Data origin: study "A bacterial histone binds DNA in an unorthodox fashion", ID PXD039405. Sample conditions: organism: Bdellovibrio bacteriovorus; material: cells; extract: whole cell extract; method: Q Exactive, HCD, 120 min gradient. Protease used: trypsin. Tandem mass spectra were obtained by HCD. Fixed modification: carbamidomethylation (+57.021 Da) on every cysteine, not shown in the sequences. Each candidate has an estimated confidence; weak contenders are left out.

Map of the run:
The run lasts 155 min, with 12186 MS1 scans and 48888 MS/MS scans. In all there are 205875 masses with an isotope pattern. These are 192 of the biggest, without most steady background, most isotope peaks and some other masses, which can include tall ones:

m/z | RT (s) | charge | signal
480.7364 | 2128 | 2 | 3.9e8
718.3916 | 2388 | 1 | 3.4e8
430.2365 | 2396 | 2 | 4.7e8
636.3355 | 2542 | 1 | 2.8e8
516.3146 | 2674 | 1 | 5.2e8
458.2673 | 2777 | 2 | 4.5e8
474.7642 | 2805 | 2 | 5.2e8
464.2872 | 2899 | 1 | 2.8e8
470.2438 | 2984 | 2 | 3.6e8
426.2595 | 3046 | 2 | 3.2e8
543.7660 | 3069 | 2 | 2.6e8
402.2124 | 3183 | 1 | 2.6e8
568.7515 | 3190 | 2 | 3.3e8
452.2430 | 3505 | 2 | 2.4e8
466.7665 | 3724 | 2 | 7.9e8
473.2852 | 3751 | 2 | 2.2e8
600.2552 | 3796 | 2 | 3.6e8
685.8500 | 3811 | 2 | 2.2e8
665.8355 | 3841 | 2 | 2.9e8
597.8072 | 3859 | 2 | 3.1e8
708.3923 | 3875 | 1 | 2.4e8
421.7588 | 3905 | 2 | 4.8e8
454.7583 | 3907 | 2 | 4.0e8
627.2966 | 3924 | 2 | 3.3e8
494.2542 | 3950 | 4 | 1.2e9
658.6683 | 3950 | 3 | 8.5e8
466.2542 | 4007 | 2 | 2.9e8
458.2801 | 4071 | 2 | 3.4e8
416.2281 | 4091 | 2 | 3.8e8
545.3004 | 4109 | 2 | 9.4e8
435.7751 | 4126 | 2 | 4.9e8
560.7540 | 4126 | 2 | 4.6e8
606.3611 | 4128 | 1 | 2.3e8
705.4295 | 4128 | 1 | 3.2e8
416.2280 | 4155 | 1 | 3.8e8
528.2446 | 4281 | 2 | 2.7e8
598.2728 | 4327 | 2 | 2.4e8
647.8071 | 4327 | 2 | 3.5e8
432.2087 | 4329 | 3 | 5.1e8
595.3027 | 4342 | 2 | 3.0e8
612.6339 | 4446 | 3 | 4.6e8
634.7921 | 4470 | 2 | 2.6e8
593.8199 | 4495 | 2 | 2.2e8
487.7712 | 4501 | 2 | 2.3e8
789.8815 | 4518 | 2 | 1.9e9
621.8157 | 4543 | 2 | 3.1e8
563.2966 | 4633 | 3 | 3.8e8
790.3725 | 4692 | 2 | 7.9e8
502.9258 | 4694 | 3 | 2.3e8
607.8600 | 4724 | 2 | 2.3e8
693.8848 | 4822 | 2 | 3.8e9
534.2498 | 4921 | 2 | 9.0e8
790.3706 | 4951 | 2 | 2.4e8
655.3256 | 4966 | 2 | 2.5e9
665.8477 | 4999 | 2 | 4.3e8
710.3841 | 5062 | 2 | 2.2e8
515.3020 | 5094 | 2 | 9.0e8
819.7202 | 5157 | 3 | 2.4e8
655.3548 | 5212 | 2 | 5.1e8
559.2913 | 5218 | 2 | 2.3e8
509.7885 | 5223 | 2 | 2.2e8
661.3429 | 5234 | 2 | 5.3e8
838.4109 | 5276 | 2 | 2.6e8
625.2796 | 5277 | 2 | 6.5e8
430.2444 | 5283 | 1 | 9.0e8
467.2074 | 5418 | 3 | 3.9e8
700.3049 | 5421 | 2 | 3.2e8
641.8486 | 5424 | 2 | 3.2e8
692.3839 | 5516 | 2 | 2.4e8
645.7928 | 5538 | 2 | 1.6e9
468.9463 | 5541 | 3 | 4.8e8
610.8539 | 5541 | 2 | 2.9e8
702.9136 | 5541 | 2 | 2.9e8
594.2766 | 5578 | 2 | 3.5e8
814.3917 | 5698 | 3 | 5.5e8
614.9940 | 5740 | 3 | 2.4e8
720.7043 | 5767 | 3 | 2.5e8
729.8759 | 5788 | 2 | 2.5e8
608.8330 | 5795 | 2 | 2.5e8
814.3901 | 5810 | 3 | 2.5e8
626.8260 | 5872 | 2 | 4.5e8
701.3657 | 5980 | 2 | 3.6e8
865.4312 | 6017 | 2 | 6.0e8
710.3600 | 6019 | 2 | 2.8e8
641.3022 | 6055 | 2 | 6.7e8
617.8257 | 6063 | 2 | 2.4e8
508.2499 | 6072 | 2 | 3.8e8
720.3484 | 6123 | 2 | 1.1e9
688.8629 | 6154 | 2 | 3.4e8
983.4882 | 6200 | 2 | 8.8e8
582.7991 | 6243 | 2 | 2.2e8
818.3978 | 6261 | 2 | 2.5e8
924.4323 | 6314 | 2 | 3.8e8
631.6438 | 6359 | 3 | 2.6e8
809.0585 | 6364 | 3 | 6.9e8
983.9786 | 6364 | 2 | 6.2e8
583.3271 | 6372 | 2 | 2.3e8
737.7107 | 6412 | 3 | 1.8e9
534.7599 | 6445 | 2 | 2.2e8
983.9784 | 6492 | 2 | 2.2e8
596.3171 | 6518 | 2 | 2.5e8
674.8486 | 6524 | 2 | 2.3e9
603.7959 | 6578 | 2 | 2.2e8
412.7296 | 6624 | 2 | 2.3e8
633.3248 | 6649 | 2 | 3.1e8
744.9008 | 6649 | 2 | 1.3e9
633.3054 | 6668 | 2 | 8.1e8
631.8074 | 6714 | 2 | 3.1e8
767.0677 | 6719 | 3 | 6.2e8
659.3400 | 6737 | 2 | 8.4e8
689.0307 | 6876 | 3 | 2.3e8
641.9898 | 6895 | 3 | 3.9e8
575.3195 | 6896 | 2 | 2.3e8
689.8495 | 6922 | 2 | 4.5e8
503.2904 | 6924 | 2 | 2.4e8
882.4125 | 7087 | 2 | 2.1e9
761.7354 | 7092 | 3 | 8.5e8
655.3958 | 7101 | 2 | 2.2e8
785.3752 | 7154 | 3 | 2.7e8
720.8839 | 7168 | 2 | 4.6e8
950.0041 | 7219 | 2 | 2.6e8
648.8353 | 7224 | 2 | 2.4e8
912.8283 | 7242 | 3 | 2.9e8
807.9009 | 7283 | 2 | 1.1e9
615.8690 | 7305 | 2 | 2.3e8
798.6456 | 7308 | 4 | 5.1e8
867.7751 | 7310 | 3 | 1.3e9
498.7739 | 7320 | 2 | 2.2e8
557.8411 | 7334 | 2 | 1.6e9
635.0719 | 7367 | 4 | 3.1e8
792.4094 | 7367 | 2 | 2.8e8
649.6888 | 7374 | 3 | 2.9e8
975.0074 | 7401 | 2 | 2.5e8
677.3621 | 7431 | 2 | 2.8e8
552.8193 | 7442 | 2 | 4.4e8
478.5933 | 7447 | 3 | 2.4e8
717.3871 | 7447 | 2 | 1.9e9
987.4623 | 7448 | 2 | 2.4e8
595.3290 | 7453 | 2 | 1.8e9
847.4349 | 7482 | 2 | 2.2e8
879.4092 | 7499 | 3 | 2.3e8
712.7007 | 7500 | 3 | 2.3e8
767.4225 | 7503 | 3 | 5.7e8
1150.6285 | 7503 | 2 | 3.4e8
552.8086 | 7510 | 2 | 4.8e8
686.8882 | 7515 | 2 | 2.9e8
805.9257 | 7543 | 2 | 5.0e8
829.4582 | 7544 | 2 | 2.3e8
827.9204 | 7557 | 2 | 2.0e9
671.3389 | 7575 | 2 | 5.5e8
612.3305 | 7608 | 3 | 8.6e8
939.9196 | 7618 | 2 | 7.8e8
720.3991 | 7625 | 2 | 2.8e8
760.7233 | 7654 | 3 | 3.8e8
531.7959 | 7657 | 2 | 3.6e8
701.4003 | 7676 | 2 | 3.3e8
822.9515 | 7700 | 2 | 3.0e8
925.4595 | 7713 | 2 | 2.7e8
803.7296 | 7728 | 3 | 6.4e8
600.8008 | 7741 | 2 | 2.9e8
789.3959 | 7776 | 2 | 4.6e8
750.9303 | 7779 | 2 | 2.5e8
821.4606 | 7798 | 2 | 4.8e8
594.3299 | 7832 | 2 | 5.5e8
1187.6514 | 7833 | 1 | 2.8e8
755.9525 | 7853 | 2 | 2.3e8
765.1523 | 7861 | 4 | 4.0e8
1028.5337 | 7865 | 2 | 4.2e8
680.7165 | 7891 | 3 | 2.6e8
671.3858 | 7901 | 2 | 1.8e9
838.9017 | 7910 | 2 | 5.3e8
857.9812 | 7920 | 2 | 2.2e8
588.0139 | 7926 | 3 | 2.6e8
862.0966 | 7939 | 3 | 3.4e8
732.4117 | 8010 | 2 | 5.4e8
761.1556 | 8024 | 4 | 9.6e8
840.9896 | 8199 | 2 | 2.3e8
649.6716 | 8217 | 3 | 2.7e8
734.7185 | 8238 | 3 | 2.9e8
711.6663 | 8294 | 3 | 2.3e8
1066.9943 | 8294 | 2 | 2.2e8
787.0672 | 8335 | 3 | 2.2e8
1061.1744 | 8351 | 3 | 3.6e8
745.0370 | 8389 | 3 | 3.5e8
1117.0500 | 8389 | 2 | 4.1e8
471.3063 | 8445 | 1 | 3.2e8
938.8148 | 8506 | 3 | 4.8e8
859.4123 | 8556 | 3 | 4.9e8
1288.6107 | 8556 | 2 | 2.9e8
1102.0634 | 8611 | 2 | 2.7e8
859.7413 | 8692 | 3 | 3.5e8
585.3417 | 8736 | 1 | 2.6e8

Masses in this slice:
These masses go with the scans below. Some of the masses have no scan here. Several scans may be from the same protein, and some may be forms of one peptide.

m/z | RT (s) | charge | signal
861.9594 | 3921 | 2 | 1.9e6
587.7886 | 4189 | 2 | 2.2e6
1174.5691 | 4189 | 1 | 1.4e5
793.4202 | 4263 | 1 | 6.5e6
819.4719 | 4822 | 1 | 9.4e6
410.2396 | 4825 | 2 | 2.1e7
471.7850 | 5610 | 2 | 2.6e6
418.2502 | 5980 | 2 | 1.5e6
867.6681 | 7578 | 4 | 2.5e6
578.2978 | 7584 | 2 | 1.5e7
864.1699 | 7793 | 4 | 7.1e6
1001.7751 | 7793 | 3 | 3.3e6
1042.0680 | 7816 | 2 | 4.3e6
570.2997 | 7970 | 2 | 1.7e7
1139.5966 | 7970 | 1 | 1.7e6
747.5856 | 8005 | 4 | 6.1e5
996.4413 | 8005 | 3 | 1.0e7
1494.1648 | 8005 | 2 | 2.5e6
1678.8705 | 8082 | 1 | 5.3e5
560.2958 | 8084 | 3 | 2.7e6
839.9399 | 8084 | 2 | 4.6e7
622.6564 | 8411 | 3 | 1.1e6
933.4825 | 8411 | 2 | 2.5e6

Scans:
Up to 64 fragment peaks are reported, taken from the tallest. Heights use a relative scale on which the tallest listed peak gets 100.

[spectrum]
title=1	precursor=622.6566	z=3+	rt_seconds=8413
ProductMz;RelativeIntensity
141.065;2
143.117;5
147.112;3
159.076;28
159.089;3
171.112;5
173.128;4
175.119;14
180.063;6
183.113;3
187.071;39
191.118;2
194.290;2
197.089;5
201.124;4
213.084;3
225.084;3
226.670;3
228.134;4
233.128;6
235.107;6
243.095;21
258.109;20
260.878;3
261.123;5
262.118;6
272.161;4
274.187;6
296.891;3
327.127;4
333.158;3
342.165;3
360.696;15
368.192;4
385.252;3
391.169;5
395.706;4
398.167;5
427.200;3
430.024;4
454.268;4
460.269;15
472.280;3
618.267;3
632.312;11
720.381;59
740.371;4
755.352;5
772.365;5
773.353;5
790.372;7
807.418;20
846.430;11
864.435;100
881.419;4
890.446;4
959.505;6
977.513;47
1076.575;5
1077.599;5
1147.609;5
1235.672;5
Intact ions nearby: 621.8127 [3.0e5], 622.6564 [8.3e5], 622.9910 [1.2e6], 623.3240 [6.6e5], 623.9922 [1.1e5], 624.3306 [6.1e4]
Putative peptide: DAAFNLSAVLGSPYWVR (confident)
Fragment annotation: 143.117 (internal-AV-CO), 159.076 (a2), 171.112 (internal-AV), 173.128 (internal-LS-CO), 175.119 (y1), 183.113 (internal-LS-H2O), 187.071 (b2), 201.124 (internal-LS), 228.134 (internal-NL), 233.128 (internal-PY-CO), 258.109 (b3), 261.123 (internal-PY), 262.118 (internal-FN), 272.161 (internal-LSA), 274.187 (y2), 333.158 (internal-AFN), 360.696 (y5 2+), 460.269 (y3), 632.312 (b6), 720.381 (y5), 772.365 (b8-H2O), 773.353 (b8-NH3), 790.372 (b8), 807.418 (y6), 846.430 (y7-H2O), 864.435 (y7), 959.505 (y8-H2O), 977.513 (y8), 1076.575 (y9), 1147.609 (y10)

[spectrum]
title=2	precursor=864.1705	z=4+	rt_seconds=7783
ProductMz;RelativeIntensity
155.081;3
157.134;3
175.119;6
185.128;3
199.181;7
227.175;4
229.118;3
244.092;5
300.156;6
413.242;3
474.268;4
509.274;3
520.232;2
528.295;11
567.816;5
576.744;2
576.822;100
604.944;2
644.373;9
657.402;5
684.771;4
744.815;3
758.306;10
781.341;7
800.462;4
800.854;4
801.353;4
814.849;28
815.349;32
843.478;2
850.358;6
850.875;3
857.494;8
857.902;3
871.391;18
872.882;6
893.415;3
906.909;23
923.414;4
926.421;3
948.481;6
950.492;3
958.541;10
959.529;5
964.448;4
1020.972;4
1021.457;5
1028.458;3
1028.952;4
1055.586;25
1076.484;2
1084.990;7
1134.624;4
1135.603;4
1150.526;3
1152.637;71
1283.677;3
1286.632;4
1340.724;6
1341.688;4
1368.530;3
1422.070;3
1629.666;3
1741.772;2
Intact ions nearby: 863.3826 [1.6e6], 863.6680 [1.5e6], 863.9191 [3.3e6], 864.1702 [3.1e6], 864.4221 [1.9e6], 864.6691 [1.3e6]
Putative peptide: AKDEEAHPMDEDFLLAIDAGMPPTGGVGIGIER at M+2 (confident)
Fragment annotation: 157.134 (internal-LA-CO), 175.119 (y1), 185.128 (internal-LA), 199.181 (internal-LL-CO), 227.175 (internal-LL), 229.118 (internal-ID), 244.092 (internal-DAG), 300.156 (internal-AID), 413.242 (internal-LAID), 474.268 (y4), 509.274 (internal-PPTGGV), 528.295 (y11 2+), 567.816 (y12-H2O 2+), 576.822 (y12 2+), 604.944 (b16 3+), 644.373 (y6), 684.771 (b12 2+), 758.306 (b13 2+), 781.341 (b7), 800.462 (y8), 814.849 (b14 2+), 815.349 (b14 2+ iso1), 871.391 (b15 2+), 906.909 (b16 2+), 958.541 (y10), 1020.972 (b18 2+), 1055.586 (y11), 1076.484 (b20-NH3 2+), 1084.990 (b20 2+), 1134.624 (y12-H2O), 1135.603 (y12-NH3), 1150.526 (b21 2+), 1152.637 (y12), 1283.677 (y13), 1368.530 (b12), 1741.772 (b15)

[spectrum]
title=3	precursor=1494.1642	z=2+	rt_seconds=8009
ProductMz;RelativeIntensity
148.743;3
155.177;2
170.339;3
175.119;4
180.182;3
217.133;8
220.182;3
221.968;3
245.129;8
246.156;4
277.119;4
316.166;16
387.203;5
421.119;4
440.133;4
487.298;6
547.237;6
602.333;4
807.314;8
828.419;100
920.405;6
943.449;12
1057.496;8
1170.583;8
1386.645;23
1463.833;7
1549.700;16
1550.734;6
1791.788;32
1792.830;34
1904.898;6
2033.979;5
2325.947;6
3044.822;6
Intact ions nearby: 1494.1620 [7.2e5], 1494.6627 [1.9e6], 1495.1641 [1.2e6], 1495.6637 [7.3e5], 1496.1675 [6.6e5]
Putative peptide: FEPFAACMEIGNAYSELNDPEDQLAR (confident)
Fragment annotation: 175.119 (y1), 217.133 (internal-PF-CO), 245.129 (internal-PF), 246.156 (y2), 277.119 (b2), 316.166 (internal-PFA), 387.203 (internal-PFAA), 421.119 (internal-CME), 487.298 (y4), 547.237 (internal-PFAAC), 602.333 (y5), 828.419 (y7), 943.449 (y8), 1057.496 (y9), 1170.583 (y10), 1386.645 (y12), 1549.700 (y13), 1791.788 (y16), 1904.898 (y17)

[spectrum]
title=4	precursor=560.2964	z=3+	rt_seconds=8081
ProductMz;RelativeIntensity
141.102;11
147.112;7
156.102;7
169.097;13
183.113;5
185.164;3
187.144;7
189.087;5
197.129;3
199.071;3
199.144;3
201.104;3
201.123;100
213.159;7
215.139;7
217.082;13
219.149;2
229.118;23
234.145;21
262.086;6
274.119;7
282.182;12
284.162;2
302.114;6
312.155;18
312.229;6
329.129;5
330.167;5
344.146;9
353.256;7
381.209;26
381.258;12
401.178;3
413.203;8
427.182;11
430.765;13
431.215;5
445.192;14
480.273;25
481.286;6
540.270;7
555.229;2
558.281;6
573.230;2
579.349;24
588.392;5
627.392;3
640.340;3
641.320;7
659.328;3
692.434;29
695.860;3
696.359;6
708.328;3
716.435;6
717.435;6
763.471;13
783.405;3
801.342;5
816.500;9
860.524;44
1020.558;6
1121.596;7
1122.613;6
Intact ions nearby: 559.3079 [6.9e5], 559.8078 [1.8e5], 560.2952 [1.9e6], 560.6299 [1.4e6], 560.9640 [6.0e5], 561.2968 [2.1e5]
Putative peptide: DIDTLTCPALVVFSK (confident)
Fragment annotation: 141.102 (internal-PA-CO), 147.112 (y1), 169.097 (internal-PA), 185.164 (internal-LV-CO), 187.144 (internal-TL-CO), 189.087 (internal-DT-CO), 197.129 (internal-TL-H2O), 199.071 (internal-DT-H2O), 199.144 (internal-VV), 201.123 (a2), 213.159 (internal-LV), 215.139 (internal-TL), 217.082 (internal-DT), 229.118 (b2), 234.145 (y2), 262.086 (internal-TC), 282.182 (internal-PAL), 312.155 (internal-IDT-H2O), 312.229 (internal-LVV), 329.129 (internal-CPA), 330.167 (internal-IDT), 344.146 (b3), 381.209 (y3), 427.182 (b4-H2O), 430.765 (y8 2+), 431.215 (internal-DTLT), 445.192 (b4), 540.270 (b5-H2O), 558.281 (b5), 579.349 (y5), 659.328 (b6), 692.434 (y6), 763.471 (y7), 801.342 (b7-H2O), 860.524 (y8), 1020.558 (y9), 1121.596 (y10)

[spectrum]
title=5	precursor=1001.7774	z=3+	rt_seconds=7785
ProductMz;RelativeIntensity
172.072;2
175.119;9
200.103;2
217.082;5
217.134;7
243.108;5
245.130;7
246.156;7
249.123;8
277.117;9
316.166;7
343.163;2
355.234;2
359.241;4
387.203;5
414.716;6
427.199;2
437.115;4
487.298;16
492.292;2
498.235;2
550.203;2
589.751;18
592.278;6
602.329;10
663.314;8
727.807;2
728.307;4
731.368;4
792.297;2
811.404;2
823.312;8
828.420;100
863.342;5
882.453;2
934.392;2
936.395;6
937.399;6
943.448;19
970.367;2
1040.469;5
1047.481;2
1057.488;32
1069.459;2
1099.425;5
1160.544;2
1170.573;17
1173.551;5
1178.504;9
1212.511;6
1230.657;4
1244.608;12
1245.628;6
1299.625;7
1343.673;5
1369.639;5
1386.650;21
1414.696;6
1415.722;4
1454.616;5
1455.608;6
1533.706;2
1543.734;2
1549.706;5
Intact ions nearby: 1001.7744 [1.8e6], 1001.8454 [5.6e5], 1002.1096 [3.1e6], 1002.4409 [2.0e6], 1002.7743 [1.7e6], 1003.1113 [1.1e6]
Compared with scan 3, the neutral mass is about 16.00 Da heavier. Recurring here: scan 3's y4, y5, y7, y8, y9, y10, y12 and y13.
Putative peptide: FEPFAACM(ox)EIGNAYSELNDPEDQLAR (confident)
Fragment annotation: 172.072 (internal-GN), 175.119 (y1), 217.082 (internal-SE), 217.134 (internal-PF-CO), 243.108 (internal-GNA), 245.130 (internal-PF), 246.156 (y2), 249.123 (a2), 277.117 (b2), 316.166 (internal-PFA), 343.163 (internal-LND), 359.241 (y3), 387.203 (internal-PFAA), 414.716 (y7 2+), 437.115 (internal-CM(ox)E), 487.298 (y4), 550.203 (internal-CM(ox)EI), 592.278 (b5), 602.329 (y5), 663.314 (b6), 731.368 (y6), 811.404 (y7-NH3), 828.420 (y7), 943.448 (y8), 970.367 (b8), 1040.469 (y9-NH3), 1057.488 (y9), 1099.425 (b9), 1170.573 (y10), 1212.511 (b10), 1299.625 (y11), 1369.639 (y12-NH3), 1386.650 (y12), 1454.616 (b13), 1455.608 (b13 iso1), 1549.706 (y13)

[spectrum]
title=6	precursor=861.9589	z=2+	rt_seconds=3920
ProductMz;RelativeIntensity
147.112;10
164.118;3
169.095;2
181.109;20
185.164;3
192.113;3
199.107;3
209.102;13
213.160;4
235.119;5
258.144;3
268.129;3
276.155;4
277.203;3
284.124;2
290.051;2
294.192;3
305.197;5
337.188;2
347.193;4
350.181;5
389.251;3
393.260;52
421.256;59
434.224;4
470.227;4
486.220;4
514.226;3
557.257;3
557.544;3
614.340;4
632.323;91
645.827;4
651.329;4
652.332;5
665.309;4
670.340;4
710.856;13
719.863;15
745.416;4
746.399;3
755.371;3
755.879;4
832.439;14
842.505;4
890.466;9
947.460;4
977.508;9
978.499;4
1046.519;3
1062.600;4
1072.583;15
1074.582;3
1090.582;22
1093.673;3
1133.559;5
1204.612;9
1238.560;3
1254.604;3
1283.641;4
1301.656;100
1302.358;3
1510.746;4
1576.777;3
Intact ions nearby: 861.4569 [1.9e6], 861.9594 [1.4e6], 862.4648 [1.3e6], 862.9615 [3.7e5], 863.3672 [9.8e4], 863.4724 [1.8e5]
Putative peptide: no peptide assigned

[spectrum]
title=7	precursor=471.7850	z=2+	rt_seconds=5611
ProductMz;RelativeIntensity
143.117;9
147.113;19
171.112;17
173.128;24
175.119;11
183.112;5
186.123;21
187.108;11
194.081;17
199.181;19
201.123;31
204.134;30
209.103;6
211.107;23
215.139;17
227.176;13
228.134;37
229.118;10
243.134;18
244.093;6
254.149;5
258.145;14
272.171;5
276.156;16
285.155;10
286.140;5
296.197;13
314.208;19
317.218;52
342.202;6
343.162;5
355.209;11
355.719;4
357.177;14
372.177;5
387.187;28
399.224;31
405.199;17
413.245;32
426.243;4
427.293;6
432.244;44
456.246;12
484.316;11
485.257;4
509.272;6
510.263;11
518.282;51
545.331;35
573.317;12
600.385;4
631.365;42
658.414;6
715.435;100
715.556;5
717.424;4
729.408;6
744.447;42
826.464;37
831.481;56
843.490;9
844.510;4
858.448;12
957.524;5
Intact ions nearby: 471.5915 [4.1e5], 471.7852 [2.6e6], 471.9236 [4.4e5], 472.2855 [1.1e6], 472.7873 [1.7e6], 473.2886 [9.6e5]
Putative peptide: VQGILDLGK (confident)
Fragment annotation: 147.113 (y1), 186.123 (y2-H2O), 187.108 (y2-NH3), 204.134 (y2), 211.107 (b2-NH3), 228.134 (b2), 285.155 (b3), 286.140 (internal-DLG), 317.218 (y3), 342.202 (internal-ILD), 399.224 (internal-GILD), 413.245 (y8-H2O 2+), 432.244 (y4), 545.331 (y5), 658.414 (y6), 715.435 (y7), 826.464 (y8-NH3), 843.490 (y8)

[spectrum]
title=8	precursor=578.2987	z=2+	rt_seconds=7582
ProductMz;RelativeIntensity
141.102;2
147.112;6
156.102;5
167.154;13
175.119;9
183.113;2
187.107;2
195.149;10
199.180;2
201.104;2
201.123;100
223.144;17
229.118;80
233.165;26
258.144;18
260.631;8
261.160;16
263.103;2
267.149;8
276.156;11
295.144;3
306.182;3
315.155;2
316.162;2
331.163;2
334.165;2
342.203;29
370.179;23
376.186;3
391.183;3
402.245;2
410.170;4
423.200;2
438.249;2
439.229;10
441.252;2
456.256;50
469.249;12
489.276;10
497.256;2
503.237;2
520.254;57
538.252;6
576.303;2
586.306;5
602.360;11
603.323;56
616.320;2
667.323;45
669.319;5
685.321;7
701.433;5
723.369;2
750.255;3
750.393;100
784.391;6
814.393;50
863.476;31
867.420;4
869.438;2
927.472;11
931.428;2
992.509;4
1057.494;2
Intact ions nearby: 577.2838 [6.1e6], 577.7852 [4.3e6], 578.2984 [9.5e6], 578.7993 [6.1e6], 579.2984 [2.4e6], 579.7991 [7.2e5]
Putative peptide: DIIFFPTM(ox)R (confident)
Fragment annotation: 175.119 (y1), 201.123 (a2), 229.118 (b2), 233.165 (internal-IF-CO), 260.631 (y4 2+), 261.160 (internal-IF), 267.149 (internal-FF-CO), 295.144 (internal-FF), 334.165 (y5 2+), 342.203 (b3), 423.200 (y3), 456.256 (y4-CH4SO), 520.254 (y4), 603.323 (y5-CH4SO), 667.323 (y5), 750.393 (y6-CH4SO), 814.393 (y6), 863.476 (y7-CH4SO), 927.472 (y7)

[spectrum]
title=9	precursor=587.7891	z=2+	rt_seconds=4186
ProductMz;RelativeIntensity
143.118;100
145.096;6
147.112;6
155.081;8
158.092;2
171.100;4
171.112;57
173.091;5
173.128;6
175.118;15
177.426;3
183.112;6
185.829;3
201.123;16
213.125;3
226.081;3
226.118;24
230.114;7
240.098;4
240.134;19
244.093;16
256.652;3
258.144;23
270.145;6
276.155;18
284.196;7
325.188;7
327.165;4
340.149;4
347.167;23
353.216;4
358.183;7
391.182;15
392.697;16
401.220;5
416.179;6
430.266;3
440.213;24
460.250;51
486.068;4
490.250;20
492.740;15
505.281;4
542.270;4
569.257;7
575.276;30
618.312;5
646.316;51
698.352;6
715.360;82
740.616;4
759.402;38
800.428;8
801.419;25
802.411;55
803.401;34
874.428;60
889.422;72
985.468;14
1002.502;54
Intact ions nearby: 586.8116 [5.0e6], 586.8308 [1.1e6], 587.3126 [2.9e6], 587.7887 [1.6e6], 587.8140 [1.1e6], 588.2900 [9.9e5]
Putative peptide: ATQDLADIGDR (confident)
Fragment annotation: 145.096 (a2), 155.081 (b2-H2O), 158.092 (y1-NH3), 173.091 (b2), 175.118 (y1), 347.167 (y3), 416.179 (b4), 460.250 (y4), 492.740 (y9-H2O 2+), 575.276 (y5), 646.316 (y6), 759.402 (y7), 874.428 (y8), 985.468 (y9-NH3), 1002.502 (y9)
Likely interfering peptide: GILSSPQVDEK, 2+, precursor 586.81. Ions: 147.112 (y1), 171.112 (b2), 276.155 (y2), 284.196 (b3), 391.182 (y3), 490.250 (y4), 618.312 (y5), 715.360 (y6), 889.422 (y8)

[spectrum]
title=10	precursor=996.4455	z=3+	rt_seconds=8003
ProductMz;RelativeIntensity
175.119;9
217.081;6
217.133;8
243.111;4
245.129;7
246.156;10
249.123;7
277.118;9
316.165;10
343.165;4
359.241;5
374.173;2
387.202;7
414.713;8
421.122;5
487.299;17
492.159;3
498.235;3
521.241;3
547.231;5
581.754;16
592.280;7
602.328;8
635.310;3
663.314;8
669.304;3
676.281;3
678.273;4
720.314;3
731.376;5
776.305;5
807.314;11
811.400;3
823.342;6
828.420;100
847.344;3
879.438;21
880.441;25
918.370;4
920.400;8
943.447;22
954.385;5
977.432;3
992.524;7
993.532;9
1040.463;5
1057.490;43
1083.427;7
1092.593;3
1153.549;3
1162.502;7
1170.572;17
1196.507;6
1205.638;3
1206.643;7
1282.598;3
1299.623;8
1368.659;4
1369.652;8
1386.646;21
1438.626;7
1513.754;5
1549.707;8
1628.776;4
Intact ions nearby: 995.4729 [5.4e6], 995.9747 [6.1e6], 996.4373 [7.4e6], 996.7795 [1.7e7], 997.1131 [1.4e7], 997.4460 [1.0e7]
Same neutral mass as scan 3, at another charge and at about the same time. Shared peaks include scan 3's y4, y5, y7, y8, y9, y10, y12 and y13.
Putative peptide: FEPFAACMEIGNAYSELNDPEDQLAR (confident)
Fragment annotation: 175.119 (y1), 217.081 (internal-SE), 217.133 (internal-PF-CO), 243.111 (internal-GNA), 245.129 (internal-PF), 246.156 (y2), 249.123 (a2), 277.118 (b2), 316.165 (internal-PFA), 359.241 (y3), 374.173 (b3), 387.202 (internal-PFAA), 414.713 (y7 2+), 421.122 (internal-CME), 487.299 (y4), 492.159 (internal-ACME), 521.241 (b4), 547.231 (internal-PFAAC), 592.280 (b5), 602.328 (y5), 663.314 (b6), 678.273 (internal-PFAACM), 731.376 (y6), 811.400 (y7-NH3), 823.342 (b7), 828.420 (y7), 943.447 (y8), 954.385 (b8), 1040.463 (y9-NH3), 1057.490 (y9), 1083.427 (b9), 1153.549 (y10-NH3), 1170.572 (y10), 1196.507 (b10), 1282.598 (y11-NH3), 1299.623 (y11), 1386.646 (y12), 1438.626 (b13), 1549.707 (y13)

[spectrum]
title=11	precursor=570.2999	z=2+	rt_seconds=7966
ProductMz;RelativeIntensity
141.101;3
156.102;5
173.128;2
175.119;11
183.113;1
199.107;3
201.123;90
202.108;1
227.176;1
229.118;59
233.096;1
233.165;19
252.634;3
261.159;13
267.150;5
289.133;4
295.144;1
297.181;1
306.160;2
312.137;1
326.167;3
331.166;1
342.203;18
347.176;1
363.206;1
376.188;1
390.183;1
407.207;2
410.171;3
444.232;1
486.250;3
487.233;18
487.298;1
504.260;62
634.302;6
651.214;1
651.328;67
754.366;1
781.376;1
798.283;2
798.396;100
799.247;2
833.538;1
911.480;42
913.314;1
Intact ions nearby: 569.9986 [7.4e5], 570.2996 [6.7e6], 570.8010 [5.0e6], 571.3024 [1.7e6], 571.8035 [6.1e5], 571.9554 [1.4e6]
Against scan 8, this peptide measures about 16.00 Da lighter. The peaks in common include that scan's b2, b3 and y1. Shifted by that mass, divided by the ion's charge: that scan's y3 to 407.207, y4 to 504.260, y4 2+ to 252.634, y5 to 651.328, y5 2+ to 326.167.
Putative peptide: DIIFFPTMR (confident)
Fragment annotation: 175.119 (y1), 199.107 (internal-PT), 201.123 (a2), 227.176 (internal-II), 229.118 (b2), 233.096 (internal-TM), 233.165 (internal-IF-CO), 252.634 (y4 2+), 261.159 (internal-IF), 267.150 (internal-FF-CO), 289.133 (y2-NH3), 295.144 (internal-FF), 306.160 (y2), 326.167 (y5 2+), 342.203 (b3), 390.183 (y3-NH3), 407.207 (y3), 486.250 (y4-H2O), 487.233 (y4-NH3), 504.260 (y4), 634.302 (y5-NH3), 651.328 (y5), 781.376 (y6-NH3), 798.396 (y6), 911.480 (y7)

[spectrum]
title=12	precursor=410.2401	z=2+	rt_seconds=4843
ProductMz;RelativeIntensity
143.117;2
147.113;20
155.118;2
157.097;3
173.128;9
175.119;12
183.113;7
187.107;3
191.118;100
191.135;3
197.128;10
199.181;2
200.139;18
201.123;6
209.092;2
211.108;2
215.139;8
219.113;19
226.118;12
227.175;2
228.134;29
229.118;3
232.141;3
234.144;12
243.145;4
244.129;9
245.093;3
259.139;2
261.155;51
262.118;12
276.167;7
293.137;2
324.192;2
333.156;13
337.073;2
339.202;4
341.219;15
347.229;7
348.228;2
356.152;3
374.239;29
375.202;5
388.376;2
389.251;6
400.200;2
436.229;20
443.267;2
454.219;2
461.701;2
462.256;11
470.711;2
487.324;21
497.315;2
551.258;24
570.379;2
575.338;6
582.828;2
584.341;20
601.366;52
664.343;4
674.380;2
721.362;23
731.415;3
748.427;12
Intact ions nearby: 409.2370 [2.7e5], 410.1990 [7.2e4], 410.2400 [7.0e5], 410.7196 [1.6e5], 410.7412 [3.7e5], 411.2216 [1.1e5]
Putative peptide: AFNLLNK (confident)
Fragment annotation: 147.113 (y1), 191.118 (a2), 199.181 (internal-LL-CO), 200.139 (internal-NL-CO), 219.113 (b2), 227.175 (internal-LL), 228.134 (internal-NL), 243.145 (y2-H2O), 244.129 (y2-NH3), 261.155 (y2), 262.118 (internal-FN), 333.156 (b3), 341.219 (internal-NLL), 374.239 (y3), 375.202 (internal-FNL), 487.324 (y4), 584.341 (y5-NH3), 601.366 (y5), 731.415 (y6-NH3), 748.427 (y6)

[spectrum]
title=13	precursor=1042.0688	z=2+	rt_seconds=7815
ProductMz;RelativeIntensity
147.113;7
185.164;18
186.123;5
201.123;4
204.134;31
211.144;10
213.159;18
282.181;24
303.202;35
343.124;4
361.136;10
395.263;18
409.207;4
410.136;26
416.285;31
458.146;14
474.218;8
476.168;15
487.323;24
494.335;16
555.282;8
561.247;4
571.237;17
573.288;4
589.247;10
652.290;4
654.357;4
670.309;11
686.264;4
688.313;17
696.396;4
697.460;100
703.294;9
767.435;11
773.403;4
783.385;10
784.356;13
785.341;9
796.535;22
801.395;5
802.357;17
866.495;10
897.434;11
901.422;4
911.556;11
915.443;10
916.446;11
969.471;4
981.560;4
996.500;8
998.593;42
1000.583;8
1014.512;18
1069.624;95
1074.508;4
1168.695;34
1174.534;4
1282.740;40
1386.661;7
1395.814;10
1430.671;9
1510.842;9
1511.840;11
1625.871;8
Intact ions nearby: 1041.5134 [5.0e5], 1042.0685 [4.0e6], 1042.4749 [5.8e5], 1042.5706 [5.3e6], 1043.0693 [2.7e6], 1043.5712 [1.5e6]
Putative peptide: VLSGTDDLNVASDVPLALVGK (confident)
Fragment annotation: 147.113 (y1), 185.164 (a2), 186.123 (y2-H2O), 201.123 (internal-LS), 204.134 (y2), 211.144 (internal-PL), 213.159 (b2), 282.181 (b3-H2O), 303.202 (y3), 361.136 (internal-SGTD), 395.263 (internal-PLAL), 416.285 (y4), 487.323 (y5), 494.335 (internal-PLALV), 555.282 (b6-H2O), 573.288 (b6), 670.309 (b7-H2O), 688.313 (b7), 697.460 (y7), 773.403 (a8), 783.385 (b8-H2O), 796.535 (y8), 801.395 (b8), 897.434 (b9-H2O), 911.556 (y9), 915.443 (b9), 916.446 (b9 iso1), 981.560 (y10-NH3), 996.500 (b10-H2O), 998.593 (y10), 1014.512 (b10), 1069.624 (y11), 1168.695 (y12), 1282.740 (y13), 1386.661 (b14), 1395.814 (y14), 1510.842 (y15), 1511.840 (y15 iso1), 1625.871 (y16)

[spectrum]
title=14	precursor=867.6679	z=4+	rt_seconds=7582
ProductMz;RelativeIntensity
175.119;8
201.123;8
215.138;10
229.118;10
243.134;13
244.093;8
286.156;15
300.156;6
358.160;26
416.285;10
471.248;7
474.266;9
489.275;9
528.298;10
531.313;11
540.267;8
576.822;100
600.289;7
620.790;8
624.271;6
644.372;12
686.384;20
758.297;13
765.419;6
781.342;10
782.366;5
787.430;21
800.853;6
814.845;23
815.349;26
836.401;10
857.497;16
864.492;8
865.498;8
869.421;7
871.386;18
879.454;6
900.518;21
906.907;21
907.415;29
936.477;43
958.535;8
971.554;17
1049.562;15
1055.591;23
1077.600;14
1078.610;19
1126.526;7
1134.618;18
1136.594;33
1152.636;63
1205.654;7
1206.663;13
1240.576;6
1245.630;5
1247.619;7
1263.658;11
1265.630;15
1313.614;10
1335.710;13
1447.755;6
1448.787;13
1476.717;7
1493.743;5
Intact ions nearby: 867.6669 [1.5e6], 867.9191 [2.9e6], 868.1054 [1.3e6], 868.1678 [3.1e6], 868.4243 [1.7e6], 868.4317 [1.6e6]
Putative peptide: AKDEEAHPMDEDFLLAIDAGM(ox)PPTGGVGIGIER (probable)
Fragment annotation: 175.119 (y1), 244.093 (internal-DAG), 286.156 (y2-H2O), 300.156 (internal-AID), 471.248 (y10-NH3 2+), 474.266 (y4), 528.298 (y11 2+), 576.822 (y12 2+), 644.372 (y6), 758.297 (b13 2+), 781.342 (b7), 814.845 (b14 2+), 815.349 (b14 2+ iso1), 857.497 (y9), 871.386 (b15 2+), 906.907 (b16 2+), 907.415 (b16 2+ iso1), 958.535 (y10), 1055.591 (y11), 1134.618 (y12-H2O), 1152.636 (y12)

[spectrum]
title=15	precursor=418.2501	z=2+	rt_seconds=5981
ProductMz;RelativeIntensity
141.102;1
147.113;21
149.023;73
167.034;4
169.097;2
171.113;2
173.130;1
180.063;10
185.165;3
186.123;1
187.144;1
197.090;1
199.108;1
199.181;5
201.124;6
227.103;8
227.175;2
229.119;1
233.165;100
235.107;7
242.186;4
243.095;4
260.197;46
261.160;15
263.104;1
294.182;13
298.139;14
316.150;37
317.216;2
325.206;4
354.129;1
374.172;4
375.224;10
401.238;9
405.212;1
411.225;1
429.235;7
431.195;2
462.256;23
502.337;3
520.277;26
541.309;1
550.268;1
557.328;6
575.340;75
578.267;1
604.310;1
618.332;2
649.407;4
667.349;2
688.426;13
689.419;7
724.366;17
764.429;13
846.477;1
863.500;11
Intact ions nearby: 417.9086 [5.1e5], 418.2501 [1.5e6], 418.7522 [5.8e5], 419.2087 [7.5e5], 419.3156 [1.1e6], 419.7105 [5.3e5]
Putative peptide: FILSDLK (confident)
Fragment annotation: 147.113 (y1), 173.130 (internal-LS-CO), 199.181 (internal-IL-CO), 201.124 (internal-LS), 227.175 (internal-IL), 229.119 (internal-DL), 233.165 (a2), 242.186 (y2-H2O), 260.197 (y2), 261.160 (b2), 298.139 (internal-LSD-H2O), 316.150 (internal-LSD), 375.224 (y3), 429.235 (internal-ILSD), 462.256 (y4), 557.328 (y5-H2O), 575.340 (y5), 688.426 (y6)

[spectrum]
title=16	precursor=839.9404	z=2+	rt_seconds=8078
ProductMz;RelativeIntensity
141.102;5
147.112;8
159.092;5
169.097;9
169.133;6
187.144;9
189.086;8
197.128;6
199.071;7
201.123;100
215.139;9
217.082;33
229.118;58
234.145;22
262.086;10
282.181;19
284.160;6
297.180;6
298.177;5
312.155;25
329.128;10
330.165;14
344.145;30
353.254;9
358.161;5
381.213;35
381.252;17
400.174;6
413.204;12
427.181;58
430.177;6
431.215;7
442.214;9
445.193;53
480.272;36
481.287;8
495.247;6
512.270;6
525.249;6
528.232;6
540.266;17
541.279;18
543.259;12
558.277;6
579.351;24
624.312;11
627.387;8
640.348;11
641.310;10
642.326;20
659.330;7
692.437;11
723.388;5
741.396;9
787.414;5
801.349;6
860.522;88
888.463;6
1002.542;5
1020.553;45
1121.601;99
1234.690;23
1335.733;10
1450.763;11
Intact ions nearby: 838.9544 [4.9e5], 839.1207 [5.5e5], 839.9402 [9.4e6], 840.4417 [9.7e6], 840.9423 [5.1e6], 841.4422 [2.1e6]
The same neutral mass as scan 4, in a different charge state and at about the same time. The peaks in common include scan 4's y1, y2, y3, y5, y6, y8, y9 and y10.
Putative peptide: DIDTLTCPALVVFSK (confident)
Fragment annotation: 141.102 (internal-PA-CO), 147.112 (y1), 169.097 (internal-PA), 187.144 (internal-TL-CO), 189.086 (internal-DT-CO), 197.128 (internal-TL-H2O), 199.071 (internal-DT-H2O), 201.123 (a2), 215.139 (internal-TL), 217.082 (internal-DT), 229.118 (b2), 234.145 (y2), 262.086 (internal-TC), 282.181 (internal-PAL), 312.155 (internal-IDT-H2O), 329.128 (internal-CPA), 330.165 (internal-IDT), 344.145 (b3), 381.213 (y3), 381.252 (internal-PALV), 427.181 (b4-H2O), 430.177 (internal-TCPA), 431.215 (internal-DTLT), 442.214 (internal-CPAL), 445.193 (b4), 540.266 (b5-H2O), 558.277 (b5), 579.351 (y5), 627.387 (internal-PALVVF), 641.310 (b6-H2O), 659.330 (b6), 692.437 (y6), 801.349 (b7-H2O), 860.522 (y8), 1002.542 (y9-H2O), 1020.553 (y9), 1121.601 (y10), 1234.690 (y11), 1335.733 (y12), 1450.763 (y13)

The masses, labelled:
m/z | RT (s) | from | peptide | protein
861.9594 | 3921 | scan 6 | no label | -
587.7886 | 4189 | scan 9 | ATQDLADIGDR | lolC
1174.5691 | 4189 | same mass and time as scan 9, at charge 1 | ATQDLADIGDR | lolC
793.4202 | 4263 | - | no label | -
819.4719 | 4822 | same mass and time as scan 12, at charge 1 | AFNLLNK | pepA
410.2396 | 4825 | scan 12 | AFNLLNK | pepA
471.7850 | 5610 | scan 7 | VQGILDLGK | lolC
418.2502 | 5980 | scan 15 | FILSDLK | lolC
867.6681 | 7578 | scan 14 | AKDEEAHPMDEDFLLAIDAGM(ox)PPTGGVGIGIER | lysS
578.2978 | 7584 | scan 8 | DIIFFPTM(ox)R | lysS
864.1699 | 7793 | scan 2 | AKDEEAHPMDEDFLLAIDAGMPPTGGVGIGIER at M+2 | lysS
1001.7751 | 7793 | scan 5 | FEPFAACM(ox)EIGNAYSELNDPEDQLAR | lysS
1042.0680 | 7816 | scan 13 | VLSGTDDLNVASDVPLALVGK | lolC
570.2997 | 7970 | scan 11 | DIIFFPTMR | lysS
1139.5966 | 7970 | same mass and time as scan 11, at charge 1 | DIIFFPTMR | lysS
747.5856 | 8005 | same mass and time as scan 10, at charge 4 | FEPFAACMEIGNAYSELNDPEDQLAR | lysS
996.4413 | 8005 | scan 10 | FEPFAACMEIGNAYSELNDPEDQLAR | lysS
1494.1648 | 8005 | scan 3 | FEPFAACMEIGNAYSELNDPEDQLAR | lysS
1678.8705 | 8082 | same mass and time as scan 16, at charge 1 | DIDTLTCPALVVFSK | pepA
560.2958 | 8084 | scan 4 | DIDTLTCPALVVFSK | pepA
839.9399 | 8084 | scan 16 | DIDTLTCPALVVFSK | pepA
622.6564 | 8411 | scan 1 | DAAFNLSAVLGSPYWVR | lolC
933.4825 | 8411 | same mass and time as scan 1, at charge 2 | DAAFNLSAVLGSPYWVR | lolC

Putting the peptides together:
- Scans 1, 7, 9, 13 and 15: 5 peptides of Lipoprotein releasing system transmembrane protein (lolC, Q6MMY1). These scans cover residues 127-147, 185-193, 200-217 and 233-249 of its 405 residues.
- Scans 2, 3, 5, 8, 10, 11 and 14: 3 peptides of Lysine--tRNA ligase (lysS, Q6MKP9). These scans cover residues 414-439, 448-480 and 493-501 of its 504 residues.
- Scans 4, 12 and 16: 2 peptides of Probable cytosol aminopeptidase (pepA, Q6MH10). These scans cover residues 2-23 of its 500 residues.